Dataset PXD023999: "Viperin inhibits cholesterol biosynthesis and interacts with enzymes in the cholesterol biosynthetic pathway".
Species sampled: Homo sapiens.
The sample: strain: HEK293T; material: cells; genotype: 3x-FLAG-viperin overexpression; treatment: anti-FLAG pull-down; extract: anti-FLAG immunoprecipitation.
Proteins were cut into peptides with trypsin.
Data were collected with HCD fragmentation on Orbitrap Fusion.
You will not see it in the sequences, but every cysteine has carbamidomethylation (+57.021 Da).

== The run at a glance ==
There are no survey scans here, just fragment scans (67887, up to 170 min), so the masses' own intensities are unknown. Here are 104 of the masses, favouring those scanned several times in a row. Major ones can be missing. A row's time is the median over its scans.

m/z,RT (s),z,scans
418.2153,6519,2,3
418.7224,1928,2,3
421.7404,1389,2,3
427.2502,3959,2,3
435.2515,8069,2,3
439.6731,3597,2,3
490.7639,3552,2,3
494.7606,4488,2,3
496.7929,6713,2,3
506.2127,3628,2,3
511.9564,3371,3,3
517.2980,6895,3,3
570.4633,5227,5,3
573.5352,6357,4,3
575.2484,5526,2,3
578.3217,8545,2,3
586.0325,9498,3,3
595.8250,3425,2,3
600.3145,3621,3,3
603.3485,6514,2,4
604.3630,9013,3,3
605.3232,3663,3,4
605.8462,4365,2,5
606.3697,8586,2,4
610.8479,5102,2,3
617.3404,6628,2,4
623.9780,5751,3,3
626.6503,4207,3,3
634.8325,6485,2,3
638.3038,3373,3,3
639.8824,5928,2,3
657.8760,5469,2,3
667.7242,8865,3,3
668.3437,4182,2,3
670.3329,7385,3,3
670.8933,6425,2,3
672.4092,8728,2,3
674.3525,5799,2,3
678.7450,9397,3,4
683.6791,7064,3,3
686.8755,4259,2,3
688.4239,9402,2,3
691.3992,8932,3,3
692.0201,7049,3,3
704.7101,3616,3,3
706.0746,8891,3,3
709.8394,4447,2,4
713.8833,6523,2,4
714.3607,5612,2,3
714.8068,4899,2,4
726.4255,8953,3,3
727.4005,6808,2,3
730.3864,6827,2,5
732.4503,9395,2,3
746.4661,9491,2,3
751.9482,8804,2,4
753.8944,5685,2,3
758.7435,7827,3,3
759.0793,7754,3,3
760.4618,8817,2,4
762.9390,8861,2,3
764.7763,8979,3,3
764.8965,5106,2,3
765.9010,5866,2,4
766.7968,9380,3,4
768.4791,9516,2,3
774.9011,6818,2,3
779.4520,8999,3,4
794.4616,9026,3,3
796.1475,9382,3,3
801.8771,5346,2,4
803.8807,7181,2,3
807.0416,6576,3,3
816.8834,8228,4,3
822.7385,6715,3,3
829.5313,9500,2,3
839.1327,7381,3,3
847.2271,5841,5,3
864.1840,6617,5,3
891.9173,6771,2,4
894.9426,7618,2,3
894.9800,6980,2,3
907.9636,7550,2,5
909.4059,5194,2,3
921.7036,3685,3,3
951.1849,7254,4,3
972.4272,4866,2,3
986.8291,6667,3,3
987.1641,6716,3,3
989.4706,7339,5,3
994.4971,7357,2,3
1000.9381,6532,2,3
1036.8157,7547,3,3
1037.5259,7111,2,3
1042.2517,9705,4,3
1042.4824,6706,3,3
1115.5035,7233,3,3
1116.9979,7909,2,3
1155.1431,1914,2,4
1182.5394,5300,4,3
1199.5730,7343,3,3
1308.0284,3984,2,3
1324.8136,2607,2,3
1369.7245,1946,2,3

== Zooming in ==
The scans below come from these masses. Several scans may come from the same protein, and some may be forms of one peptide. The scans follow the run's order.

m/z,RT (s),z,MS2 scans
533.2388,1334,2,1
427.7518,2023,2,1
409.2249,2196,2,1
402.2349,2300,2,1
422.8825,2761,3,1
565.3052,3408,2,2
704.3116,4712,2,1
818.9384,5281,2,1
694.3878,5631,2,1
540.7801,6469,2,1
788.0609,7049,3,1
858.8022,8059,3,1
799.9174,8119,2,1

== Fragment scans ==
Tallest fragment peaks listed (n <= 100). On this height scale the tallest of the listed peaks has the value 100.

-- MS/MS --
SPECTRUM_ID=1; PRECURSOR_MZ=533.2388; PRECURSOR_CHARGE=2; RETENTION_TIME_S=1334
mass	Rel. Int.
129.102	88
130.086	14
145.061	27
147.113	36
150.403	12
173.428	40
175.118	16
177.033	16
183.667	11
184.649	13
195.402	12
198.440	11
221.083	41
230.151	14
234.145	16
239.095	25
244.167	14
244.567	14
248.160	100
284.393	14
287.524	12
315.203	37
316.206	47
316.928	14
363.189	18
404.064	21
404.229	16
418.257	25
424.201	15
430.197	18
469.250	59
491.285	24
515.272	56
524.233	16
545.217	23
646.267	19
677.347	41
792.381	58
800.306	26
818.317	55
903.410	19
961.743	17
Peaks accounted for: 147.113 is y_1 +K, 248.160 is y_2 +T, 363.189 is y_3 +D, 491.285 is y_4 +K, 677.347 is y_6 +GE, 792.381 is y_7 +D, 145.061 is b_2 +SG, 818.317 is b_8, 129.102 is y_1-H2O, 130.086 is y_1-NH3, 230.151 is y_2-H2O, 903.410 is y_8-H2O, 800.306 is b_8-H2O, 524.233 is precursor-H2O++, 430.197 is int DGEK
Proposed sequence: SGEDGEKDTK
Confidence in the match: 0.99
Close rivals: none found
Protein: Matrin-3 (MATR3, P43243)

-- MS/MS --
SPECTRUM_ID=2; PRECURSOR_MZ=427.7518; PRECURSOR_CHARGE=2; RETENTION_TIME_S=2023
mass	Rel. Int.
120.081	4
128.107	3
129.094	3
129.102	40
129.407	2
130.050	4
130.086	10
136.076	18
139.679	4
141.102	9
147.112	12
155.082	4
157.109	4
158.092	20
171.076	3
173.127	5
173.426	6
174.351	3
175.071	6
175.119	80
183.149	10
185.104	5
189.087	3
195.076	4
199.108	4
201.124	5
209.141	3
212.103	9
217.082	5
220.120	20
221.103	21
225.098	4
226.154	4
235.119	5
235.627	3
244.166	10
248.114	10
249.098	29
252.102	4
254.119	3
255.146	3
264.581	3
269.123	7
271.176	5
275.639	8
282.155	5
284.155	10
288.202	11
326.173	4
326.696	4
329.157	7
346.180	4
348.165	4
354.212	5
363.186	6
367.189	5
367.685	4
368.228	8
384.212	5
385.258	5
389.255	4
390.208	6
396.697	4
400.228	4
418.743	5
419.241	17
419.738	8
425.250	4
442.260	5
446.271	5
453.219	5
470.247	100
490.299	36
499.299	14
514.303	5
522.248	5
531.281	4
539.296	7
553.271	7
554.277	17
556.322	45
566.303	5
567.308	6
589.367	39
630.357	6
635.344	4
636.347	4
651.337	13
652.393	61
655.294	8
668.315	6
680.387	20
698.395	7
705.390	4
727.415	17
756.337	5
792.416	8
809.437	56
Peaks accounted for: 175.119 is y_1 +R, 288.202 is y_2 +L, 385.258 is y_3 +P, 698.395 is y_6 +QQG, 470.247 is b_4, 235.627 is b_4++, 567.308 is b_5 +P, 284.155 is b_5++, 680.387 is b_6 +L, 157.109 is y_1-H2O, 158.092 is y_1-NH3, 271.176 is y_2-NH3, 368.228 is y_3-NH3, 425.250 is y_4-NH3, 453.219 is b_4-NH3, 275.639 is b_5-NH3++, 652.393 is a_6, 418.743 is precursor-H2O++, 419.241 is precursor-NH3++
Proposed sequence: RQQGPLR
Confidence in the match: 0.75
Close rivals: none found
Protein: Protein AF-9 (MLLT3, P42568), if the peptide is right

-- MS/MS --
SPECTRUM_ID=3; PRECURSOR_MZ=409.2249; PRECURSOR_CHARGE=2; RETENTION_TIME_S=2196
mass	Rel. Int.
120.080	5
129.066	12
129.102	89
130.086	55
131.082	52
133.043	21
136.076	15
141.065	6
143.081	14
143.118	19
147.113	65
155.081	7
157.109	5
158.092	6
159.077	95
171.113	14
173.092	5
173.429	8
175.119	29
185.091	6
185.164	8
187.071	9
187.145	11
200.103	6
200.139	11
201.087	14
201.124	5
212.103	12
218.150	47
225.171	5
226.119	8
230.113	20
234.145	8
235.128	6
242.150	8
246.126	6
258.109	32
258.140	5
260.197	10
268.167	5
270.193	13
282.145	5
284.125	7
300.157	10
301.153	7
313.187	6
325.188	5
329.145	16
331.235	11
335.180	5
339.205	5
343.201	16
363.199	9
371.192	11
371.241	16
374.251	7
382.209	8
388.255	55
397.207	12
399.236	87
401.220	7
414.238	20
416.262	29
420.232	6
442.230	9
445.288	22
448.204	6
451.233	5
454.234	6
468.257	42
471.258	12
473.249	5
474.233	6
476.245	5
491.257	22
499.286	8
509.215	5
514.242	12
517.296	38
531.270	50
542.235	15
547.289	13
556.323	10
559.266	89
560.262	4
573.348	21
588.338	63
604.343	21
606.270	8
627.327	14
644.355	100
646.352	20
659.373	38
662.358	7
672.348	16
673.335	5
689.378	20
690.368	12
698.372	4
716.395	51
Peaks accounted for: 147.113 is y_1 +K, 218.150 is y_2 +A, 331.235 is y_3 +L, 388.255 is y_4 +G, 517.296 is y_5 +E, 588.338 is y_6 +A, 659.373 is y_7 +A, 716.395 is y_8 +G, 159.077 is b_2 +TG, 230.113 is b_3 +A, 301.153 is b_4 +A, 129.102 is y_1-H2O, 130.086 is y_1-NH3, 200.139 is y_2-H2O, 201.124 is y_2-NH3, 499.286 is y_5-H2O, 141.065 is b_2-H2O, 212.103 is b_3-H2O, 131.082 is a_2, 200.103 is int GAA, 242.150 is int GLA, 258.109 is int AEG, 282.145 is int EGL-H2O, 300.157 is int EGL, 329.145 is int GAAE, 371.192 is int AEGL
Proposed sequence: TGAAEGLAK
Confidence in the match: 0.99
Close rivals: none found
Protein: Condensin complex subunit 3 (NCAPG, Q9BPX3)

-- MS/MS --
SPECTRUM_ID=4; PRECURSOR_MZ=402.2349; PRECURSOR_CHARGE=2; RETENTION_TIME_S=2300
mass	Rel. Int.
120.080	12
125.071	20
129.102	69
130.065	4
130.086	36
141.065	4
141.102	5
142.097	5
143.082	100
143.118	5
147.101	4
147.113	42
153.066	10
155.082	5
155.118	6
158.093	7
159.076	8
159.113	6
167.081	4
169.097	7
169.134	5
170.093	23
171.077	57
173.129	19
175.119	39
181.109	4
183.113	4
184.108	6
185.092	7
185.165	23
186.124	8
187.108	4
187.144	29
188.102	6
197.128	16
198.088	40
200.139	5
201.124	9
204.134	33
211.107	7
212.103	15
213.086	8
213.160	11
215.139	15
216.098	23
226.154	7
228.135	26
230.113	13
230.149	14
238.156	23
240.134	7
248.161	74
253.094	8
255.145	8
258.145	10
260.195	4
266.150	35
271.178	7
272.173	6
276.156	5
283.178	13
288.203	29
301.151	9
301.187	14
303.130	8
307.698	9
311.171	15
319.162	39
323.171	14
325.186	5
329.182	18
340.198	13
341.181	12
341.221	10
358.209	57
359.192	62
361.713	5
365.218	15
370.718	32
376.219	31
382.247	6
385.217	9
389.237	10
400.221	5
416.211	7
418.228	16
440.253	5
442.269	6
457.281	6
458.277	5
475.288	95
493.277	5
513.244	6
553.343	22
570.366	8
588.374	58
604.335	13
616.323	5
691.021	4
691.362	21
Peaks accounted for: 147.113 is y_1 +K, 475.288 is y_4 +KEA, 604.335 is y_5 +E, 200.139 is b_2 +KA, 329.182 is b_3 +E, 457.281 is b_4 +K, 129.102 is y_1-H2O, 130.086 is y_1-NH3, 201.124 is y_2-NH3, 183.113 is b_2-NH3, 311.171 is b_3-H2O, 440.253 is b_4-NH3, 301.187 is a_3
Proposed sequence: KAEKEAK
Confidence in the match: 0.50
Close rivals: KAASGEIK (0.10)
Protein: Peptidyl-prolyl cis-trans isomerase-like 4 (PPIL4, Q8WUA2) (or a close relative), if the peptide is right

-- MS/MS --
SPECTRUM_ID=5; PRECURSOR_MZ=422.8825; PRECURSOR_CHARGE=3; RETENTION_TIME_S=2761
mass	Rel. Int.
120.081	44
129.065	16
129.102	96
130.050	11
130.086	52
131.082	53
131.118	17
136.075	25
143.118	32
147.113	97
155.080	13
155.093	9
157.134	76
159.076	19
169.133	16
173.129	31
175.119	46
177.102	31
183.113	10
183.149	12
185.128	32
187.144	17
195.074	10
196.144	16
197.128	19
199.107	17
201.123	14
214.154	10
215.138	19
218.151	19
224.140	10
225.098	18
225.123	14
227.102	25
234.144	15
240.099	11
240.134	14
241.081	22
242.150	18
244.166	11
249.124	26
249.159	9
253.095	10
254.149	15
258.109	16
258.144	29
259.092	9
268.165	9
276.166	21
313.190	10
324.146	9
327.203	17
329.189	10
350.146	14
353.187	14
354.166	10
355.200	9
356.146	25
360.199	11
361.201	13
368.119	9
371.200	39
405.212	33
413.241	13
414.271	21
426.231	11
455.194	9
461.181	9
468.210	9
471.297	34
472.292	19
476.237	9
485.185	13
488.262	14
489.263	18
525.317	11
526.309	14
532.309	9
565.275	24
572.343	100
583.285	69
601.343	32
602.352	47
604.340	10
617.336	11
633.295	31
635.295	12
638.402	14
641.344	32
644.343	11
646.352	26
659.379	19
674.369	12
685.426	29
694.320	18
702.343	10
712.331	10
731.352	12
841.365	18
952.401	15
Peaks accounted for: 147.113 is y_1 +K, 234.144 is y_2 +S, 371.200 is y_3 +H, 583.285 is y_5 +PD, 712.331 is y_6 +E, 841.365 is y_7 +E, 185.128 is b_2 +LA, 129.102 is y_1-H2O, 130.086 is y_1-NH3, 353.187 is y_3-H2O, 177.102 is y_3-H2O++, 565.275 is y_5-H2O, 694.320 is y_6-H2O, 952.401 is y_8-NH3, 157.134 is a_2, 350.146 is int PDH, 356.146 is int EEP
Proposed sequence: LALQEEPDHSK
Confidence in the match: 0.99
Close rivals: none found
Protein: Kinetochore-associated protein 1 (KNTC1, P50748)

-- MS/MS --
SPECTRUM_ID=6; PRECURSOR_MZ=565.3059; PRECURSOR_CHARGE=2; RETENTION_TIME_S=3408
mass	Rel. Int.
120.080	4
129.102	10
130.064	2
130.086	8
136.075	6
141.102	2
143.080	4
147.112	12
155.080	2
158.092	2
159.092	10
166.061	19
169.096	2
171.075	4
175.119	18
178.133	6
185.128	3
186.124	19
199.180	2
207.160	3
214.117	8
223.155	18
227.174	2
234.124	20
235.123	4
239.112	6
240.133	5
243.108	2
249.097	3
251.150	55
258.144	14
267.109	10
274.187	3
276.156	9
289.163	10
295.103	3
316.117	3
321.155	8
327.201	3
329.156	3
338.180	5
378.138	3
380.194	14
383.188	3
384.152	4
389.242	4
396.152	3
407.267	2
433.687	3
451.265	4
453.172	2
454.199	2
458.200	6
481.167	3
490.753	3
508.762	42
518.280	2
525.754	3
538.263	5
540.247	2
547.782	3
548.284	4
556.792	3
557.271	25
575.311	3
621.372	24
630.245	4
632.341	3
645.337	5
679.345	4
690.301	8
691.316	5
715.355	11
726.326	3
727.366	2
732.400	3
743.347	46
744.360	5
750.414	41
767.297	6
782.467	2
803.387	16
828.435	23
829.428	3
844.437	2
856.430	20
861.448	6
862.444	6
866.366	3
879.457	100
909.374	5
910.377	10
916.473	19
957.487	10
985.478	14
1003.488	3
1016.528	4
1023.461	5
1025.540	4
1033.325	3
Peaks accounted for: 175.119 is y_1 +R, 338.180 is y_2 +Y, 451.265 is y_3 +I, 621.372 is y_5 +GI, 750.414 is y_6 +E, 879.457 is y_7 +E, 508.762 is y_8++ +H, 251.150 is b_2 +LH, 380.194 is b_3 +E, 679.345 is b_6 +EGI, 158.092 is y_1-NH3, 321.155 is y_2-NH3, 732.400 is y_6-H2O, 861.448 is y_7-H2O, 223.155 is a_2, 556.792 is precursor-NH3++, 199.180 is int II-CO, 227.174 is int II, 239.112 is int HE-CO, 249.097 is int HE-H2O, 267.109 is int HE, 316.117 is int EEG, 378.138 is int HEE-H2O, 396.152 is int HEE, 453.172 is int HEEG, 136.075 is Y immonium, 862.444 is y_7-H2O iso1
Proposed sequence: LHEEGIIYR
Confidence in the match: 0.99
Close rivals: none found
Protein: Valine--tRNA ligase (VARS1, P26640)

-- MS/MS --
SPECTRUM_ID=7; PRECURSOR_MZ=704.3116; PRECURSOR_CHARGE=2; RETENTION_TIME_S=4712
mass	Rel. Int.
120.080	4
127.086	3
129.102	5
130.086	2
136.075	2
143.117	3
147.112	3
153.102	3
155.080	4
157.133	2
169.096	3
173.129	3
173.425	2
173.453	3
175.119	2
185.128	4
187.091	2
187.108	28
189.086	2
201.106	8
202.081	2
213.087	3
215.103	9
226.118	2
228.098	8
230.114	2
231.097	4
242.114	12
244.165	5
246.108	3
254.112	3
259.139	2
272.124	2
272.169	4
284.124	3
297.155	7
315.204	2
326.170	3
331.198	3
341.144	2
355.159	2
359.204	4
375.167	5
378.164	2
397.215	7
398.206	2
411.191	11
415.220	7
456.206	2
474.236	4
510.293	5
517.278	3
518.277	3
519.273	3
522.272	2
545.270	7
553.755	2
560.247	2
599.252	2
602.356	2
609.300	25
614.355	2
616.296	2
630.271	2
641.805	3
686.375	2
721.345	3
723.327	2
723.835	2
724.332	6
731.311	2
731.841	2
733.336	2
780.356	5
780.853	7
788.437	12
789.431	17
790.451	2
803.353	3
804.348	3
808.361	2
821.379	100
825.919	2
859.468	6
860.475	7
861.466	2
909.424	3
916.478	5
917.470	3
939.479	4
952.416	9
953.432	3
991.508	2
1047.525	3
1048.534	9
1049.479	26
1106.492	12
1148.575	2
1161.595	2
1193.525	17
Peaks accounted for: 175.119 is y_1 +R, 272.169 is y_2 +P, 359.204 is y_3 +S, 522.272 is y_4 +Y, 609.300 is y_5 +S, 724.332 is y_6 +D, 821.379 is y_7 +P, 411.191 is y_7++, 952.416 is y_8 +M, 1049.479 is y_9 +P, 1106.492 is y_10 +G, 553.755 is y_10++, 1193.525 is y_11 +S, 215.103 is b_2 +DV, 456.206 is b_5 +SGP, 803.353 is y_7-H2O, 804.348 is y_7-NH3, 284.124 is b_3-H2O, 341.144 is b_4-H2O, 187.108 is a_2, 127.086 is int GP-CO, 155.080 is int GP, 213.087 is int PD, 242.114 is int SGP, 136.075 is Y immonium
Proposed sequence: DVSGPMPDSYSPR
Confidence in the match: 0.99
Close rivals: none found
Protein: Valine--tRNA ligase (VARS1, P26640)

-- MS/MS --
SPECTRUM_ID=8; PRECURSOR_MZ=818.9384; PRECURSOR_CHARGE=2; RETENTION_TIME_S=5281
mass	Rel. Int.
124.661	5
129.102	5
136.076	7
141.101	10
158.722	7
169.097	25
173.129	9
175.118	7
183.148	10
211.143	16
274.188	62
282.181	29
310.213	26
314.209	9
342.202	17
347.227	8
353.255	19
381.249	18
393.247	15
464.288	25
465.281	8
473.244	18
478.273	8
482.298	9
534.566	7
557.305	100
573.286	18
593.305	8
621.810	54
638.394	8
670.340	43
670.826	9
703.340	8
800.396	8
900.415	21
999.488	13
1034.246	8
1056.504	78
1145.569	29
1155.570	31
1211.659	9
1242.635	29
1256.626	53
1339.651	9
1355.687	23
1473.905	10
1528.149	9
Peaks accounted for: 175.118 is y_1 +R, 274.188 is y_2 +V, 557.305 is y_5 +PAD, 900.415 is y_8 +NND, 999.488 is y_9 +V, 1056.504 is y_10 +G, 1155.570 is y_11 +V, 1256.626 is y_12 +T, 1355.687 is y_13 +V, 169.097 is b_2 +AP, 282.181 is b_3 +I, 381.249 is b_4 +V, 482.298 is b_5 +T, 638.394 is b_7 +VG, 464.288 is b_5-H2O, 141.101 is a_2, 353.255 is a_4, 183.148 is int PI-CO, 211.143 is int PI, 310.213 is int PIV, 314.209 is int IVT
Proposed sequence: APIVTVGVNNDPADVR
Confidence in the match: 0.99
Close rivals: none found
Protein: Condensin complex subunit 3 (NCAPG, Q9BPX3)

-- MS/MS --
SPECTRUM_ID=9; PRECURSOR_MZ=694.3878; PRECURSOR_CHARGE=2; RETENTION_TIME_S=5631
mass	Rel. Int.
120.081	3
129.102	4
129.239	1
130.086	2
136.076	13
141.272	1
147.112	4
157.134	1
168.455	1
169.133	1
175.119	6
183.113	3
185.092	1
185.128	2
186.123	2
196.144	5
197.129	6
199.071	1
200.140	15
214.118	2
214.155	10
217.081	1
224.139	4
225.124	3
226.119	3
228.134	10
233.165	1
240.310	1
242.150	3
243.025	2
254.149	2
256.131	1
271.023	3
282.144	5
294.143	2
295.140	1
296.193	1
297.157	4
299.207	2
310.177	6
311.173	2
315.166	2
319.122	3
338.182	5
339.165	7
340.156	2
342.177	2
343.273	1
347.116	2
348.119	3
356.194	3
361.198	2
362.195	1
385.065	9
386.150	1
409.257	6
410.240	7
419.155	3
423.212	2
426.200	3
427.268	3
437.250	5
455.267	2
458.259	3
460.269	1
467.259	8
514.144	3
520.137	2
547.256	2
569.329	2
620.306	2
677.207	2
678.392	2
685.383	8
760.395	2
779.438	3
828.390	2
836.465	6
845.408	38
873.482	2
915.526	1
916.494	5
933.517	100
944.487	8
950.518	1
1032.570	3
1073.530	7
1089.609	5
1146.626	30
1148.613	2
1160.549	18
Peaks accounted for: 175.119 is y_1 +R, 678.392 is y_5, 779.438 is y_6 +T, 836.465 is y_7 +G, 933.517 is y_8 +P, 467.259 is y_8++, 1032.570 is y_9 +V, 1089.609 is y_10 +G, 1146.626 is y_11 +G, 242.150 is b_2 +QL, 356.194 is b_4 +GG, 455.267 is b_5 +V, 916.494 is y_8-NH3, 458.259 is y_8-H2O++, 224.139 is b_2-H2O, 225.124 is b_2-NH3, 282.144 is b_3-NH3, 338.182 is b_4-H2O, 339.165 is b_4-NH3, 437.250 is b_5-H2O, 214.155 is a_2, 427.268 is a_5, 685.383 is precursor-H2O++, 169.133 is int VP-CO, 197.129 is int VP, 214.118 is int GGV, 228.134 is int LGG, 254.149 is int GVP, 256.131 is int PGT, 311.173 is int GGVP, 136.076 is Y immonium
Proposed sequence: QLGGVPGTYQLVR
Confidence in the match: 0.99
Close rivals: none found
Protein: Nuclear pore complex protein Nup93 (NUP93, Q8N1F7)

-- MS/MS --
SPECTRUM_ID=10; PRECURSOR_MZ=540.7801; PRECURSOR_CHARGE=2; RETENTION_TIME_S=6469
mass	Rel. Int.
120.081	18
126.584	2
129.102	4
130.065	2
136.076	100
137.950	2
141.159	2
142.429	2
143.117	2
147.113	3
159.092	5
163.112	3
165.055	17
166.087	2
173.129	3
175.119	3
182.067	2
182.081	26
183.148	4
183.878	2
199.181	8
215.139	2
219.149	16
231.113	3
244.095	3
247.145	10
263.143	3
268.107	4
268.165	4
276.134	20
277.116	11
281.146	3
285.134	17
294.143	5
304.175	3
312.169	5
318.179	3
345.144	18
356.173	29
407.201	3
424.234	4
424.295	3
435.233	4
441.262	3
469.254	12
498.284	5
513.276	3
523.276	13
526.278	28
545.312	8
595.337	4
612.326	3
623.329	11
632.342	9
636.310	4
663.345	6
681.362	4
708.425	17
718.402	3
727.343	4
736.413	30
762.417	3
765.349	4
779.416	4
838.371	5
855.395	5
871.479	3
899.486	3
Peaks accounted for: 182.081 is y_1 +Y, 345.144 is y_2 +Y, 285.134 is b_2 +FH, 356.173 is b_3 +A, 469.254 is b_4 +L, 526.278 is b_5 +G, 623.329 is b_6 +P, 312.169 is b_6++, 736.413 is b_7 +I, 718.402 is b_7-H2O, 441.262 is a_4, 498.284 is a_5, 595.337 is a_6, 268.165 is int LGP, 120.081 is F immonium, 136.076 is Y immonium
Proposed sequence: FHALGPIYY
Confidence in the match: 0.99
Close rivals: none found
Protein: Ras-related protein Rab-21 (RAB21, Q9UL25)

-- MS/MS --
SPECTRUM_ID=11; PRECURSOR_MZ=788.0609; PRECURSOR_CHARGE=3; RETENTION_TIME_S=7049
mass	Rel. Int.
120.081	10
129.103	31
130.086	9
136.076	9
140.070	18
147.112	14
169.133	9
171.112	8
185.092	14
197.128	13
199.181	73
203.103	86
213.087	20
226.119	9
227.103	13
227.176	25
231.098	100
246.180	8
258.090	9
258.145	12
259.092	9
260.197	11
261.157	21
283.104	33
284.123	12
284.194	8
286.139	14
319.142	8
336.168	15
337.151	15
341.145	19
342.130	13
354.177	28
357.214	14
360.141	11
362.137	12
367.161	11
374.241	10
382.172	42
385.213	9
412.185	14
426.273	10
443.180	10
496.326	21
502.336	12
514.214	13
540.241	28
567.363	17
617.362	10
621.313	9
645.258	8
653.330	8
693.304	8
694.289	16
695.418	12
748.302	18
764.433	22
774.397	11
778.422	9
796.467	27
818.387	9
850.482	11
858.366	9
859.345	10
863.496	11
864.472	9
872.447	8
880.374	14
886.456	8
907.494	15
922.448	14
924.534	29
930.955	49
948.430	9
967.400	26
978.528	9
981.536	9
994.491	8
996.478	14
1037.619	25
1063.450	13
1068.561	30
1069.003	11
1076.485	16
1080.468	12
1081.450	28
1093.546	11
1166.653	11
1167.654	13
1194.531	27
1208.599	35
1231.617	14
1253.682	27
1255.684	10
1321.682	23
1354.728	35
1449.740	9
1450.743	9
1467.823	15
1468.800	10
Peaks accounted for: 147.112 is y_1 +K, 261.157 is y_2 +N, 374.241 is y_3 +I, 502.336 is y_4 +K, 617.362 is y_5 +D, 764.433 is y_6 +F, 863.496 is y_7 +V, 978.528 is y_8 +D, 1093.546 is y_9 +D, 1208.599 is y_10 +D, 1321.682 is y_11 +I, 1449.740 is y_12 +Q, 930.955 is y_16++, 996.478 is y_17++ +M, 227.176 is b_2 +LL, 284.194 is b_3 +G, 129.103 is y_1-H2O, 130.086 is y_1-NH3, 357.214 is y_3-NH3, 922.448 is y_16-NH3++, 199.181 is a_2, 258.145 is int LGS, 341.145 is int PEN, 412.185 is int PENA, 540.241 is int PENAQ, 653.330 is int PENAQI, 120.081 is F immonium, 1450.743 is y_12 iso1
Proposed sequence: LLGSMPENAQIDDDVFDKINK
Confidence in the match: 0.99
Close rivals: none found
Protein: Condensin complex subunit 3 (NCAPG, Q9BPX3)
Probably co-isolated: TEETATEMLTSELQTQAHVIK/3 at m/z 787.39, with 231.098 is b_2, 260.197 is y_2, 360.141 is b_3, 496.326 is y_4, 567.363 is y_5, 695.418 is y_6, 796.467 is y_7, 924.534 is y_8, 1037.619 is y_9, 1166.653 is y_10, 1253.682 is y_11, 1354.728 is y_12, 1467.823 is y_13

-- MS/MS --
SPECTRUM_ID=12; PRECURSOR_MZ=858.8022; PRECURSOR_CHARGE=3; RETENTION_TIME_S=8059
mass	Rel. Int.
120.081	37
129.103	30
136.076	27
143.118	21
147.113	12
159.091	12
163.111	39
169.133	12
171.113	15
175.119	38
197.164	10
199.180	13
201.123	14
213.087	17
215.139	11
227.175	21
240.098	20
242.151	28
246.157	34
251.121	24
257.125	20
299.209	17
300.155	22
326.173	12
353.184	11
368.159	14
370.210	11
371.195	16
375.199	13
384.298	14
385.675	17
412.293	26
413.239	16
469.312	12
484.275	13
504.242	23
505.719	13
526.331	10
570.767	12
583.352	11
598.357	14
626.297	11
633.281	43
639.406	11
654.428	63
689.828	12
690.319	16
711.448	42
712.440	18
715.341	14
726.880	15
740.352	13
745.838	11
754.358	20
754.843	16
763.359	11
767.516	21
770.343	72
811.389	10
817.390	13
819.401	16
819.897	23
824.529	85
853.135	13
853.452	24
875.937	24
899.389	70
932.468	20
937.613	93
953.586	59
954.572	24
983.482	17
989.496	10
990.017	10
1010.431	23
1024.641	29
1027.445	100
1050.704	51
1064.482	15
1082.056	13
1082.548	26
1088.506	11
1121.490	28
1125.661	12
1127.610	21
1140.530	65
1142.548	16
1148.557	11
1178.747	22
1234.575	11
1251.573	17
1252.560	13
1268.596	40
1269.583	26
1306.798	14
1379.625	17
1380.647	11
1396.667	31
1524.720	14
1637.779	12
Peaks accounted for: 175.119 is y_1 +R, 246.157 is y_2 +A, 375.199 is y_3 +E, 504.242 is y_4 +E, 633.281 is y_5 +E, 770.343 is y_6 +H, 385.675 is y_6++, 899.389 is y_7 +E, 1027.445 is y_8 +Q, 1140.530 is y_9 +I, 570.767 is y_9++, 1268.596 is y_10 +Q, 1396.667 is y_11 +Q, 1524.720 is y_12 +Q, 1637.779 is y_13 +L, 819.401 is y_13++, 875.937 is y_14++ +L, 932.468 is y_15++ +I, 1082.056 is y_18++ +GEL, 299.209 is b_3 +KGL, 412.293 is b_4 +L, 469.312 is b_5 +G, 598.357 is b_6 +E, 711.448 is b_7 +L, 824.529 is b_8 +I, 937.613 is b_9 +L, 1050.704 is b_10 +L, 1178.747 is b_11 +Q, 1306.798 is b_12 +Q, 1010.431 is y_8-NH3, 505.719 is y_8-NH3++, 1251.573 is y_10-NH3, 1379.625 is y_11-NH3, 689.828 is y_11-H2O++, 690.319 is y_11-NH3++, 384.298 is a_4, 853.135 is precursor-NH3+++, 143.118 is int GL-CO, 171.113 is int GL, 199.180 is int LL-CO, 227.175 is int LL, 242.151 is int LQ, 257.125 is int QQ, 300.155 is int LGE, 353.184 is int IQE-H2O, 370.210 is int LQQ, 371.195 is int IQE, 413.239 is int LLGE, 819.897 is y_13++ iso1
Proposed sequence: KGLLGELILLQQQIQEHEEEAR
Confidence in the match: 0.99
Close rivals: none found
Protein: Isoform 2 of Dynamin-like GTPase OPA1, mitochondrial (OPA1, O60313-2) (or a close relative)
Probably co-isolated: TFSHELSDFGLESTAGEIPVVAIR/3 at m/z 859.11, with 654.428 is y_6, 715.341 is b_6, 767.516 is y_7, 1121.490 is b_10, 1125.661 is y_11, 1234.575 is b_11

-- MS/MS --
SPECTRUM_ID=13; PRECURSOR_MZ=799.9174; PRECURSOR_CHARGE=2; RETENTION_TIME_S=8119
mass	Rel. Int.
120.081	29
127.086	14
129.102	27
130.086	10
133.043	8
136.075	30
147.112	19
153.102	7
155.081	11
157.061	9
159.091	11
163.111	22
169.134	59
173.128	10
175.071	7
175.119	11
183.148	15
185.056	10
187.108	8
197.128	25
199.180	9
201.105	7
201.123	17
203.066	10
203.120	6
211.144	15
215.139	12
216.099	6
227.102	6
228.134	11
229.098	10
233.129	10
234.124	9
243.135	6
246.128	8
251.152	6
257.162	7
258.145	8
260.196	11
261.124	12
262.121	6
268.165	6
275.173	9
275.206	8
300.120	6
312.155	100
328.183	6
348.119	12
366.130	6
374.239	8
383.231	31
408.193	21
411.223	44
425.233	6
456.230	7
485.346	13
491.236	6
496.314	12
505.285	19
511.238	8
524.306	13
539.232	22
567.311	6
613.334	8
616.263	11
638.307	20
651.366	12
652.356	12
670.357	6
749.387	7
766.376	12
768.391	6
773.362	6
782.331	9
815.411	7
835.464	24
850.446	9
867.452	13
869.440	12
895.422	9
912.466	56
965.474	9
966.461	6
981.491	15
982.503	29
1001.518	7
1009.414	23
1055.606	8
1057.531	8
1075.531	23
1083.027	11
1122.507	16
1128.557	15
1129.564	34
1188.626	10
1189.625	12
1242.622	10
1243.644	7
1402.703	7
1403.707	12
Peaks accounted for: 147.112 is y_1 +K, 275.173 is y_2 +Q, 374.239 is y_3 +V, 505.285 is y_4 +M, 652.356 is y_5 +F, 815.411 is y_6 +Y, 912.466 is y_7 +P, 1075.531 is y_8 +Y, 1188.626 is y_9 +L, 1402.703 is y_11 +DV, 197.128 is b_2 +PV, 312.155 is b_3 +D, 411.223 is b_4 +V, 524.306 is b_5 +L, 129.102 is y_1-H2O, 130.086 is y_1-NH3, 257.162 is y_2-H2O, 258.145 is y_2-NH3, 169.134 is a_2, 383.231 is a_4, 496.314 is a_5, 408.193 is int PYF, 539.232 is int PYFM, 120.081 is F immonium, 136.075 is Y immonium, 1189.625 is y_9 iso1, 1403.707 is y_11 iso1
Proposed sequence: PVDVLYPYFMVQK
Confidence in the match: 0.99
Close rivals: none found
Protein: 2-hydroxyacyl-CoA lyase 2 (ILVBL, A1L0T0)

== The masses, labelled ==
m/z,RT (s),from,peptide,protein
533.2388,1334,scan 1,SGEDGEKDTK,MATR3
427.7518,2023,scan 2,RQQGPLR (uncertain),"MLLT3, if the peptide is right"
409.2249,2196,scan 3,TGAAEGLAK,NCAPG
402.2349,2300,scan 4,KAEKEAK (only a guess),"PPIL4 (or a close relative), if the peptide is right"
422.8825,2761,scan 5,LALQEEPDHSK,KNTC1
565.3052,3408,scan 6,LHEEGIIYR,VARS1
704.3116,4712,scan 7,DVSGPMPDSYSPR,VARS1
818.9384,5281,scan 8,APIVTVGVNNDPADVR,NCAPG
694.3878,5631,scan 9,QLGGVPGTYQLVR,NUP93
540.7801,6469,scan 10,FHALGPIYY,RAB21
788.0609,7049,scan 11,LLGSMPENAQIDDDVFDKINK,NCAPG
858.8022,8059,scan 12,KGLLGELILLQQQIQEHEEEAR,OPA1 (or a close relative)
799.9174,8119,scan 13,PVDVLYPYFMVQK,ILVBL

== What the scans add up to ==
- Scans 3, 8 and 11: 3 peptides of Condensin complex subunit 3 (NCAPG, Q9BPX3). These scans cover residues 125-145, 471-486 and 709-717 of its 1015 residues.
- Scans 6 and 7: 2 peptides of Valine--tRNA ligase (VARS1, P26640). These scans cover residues 291-303 and 462-470 of its 1264 residues.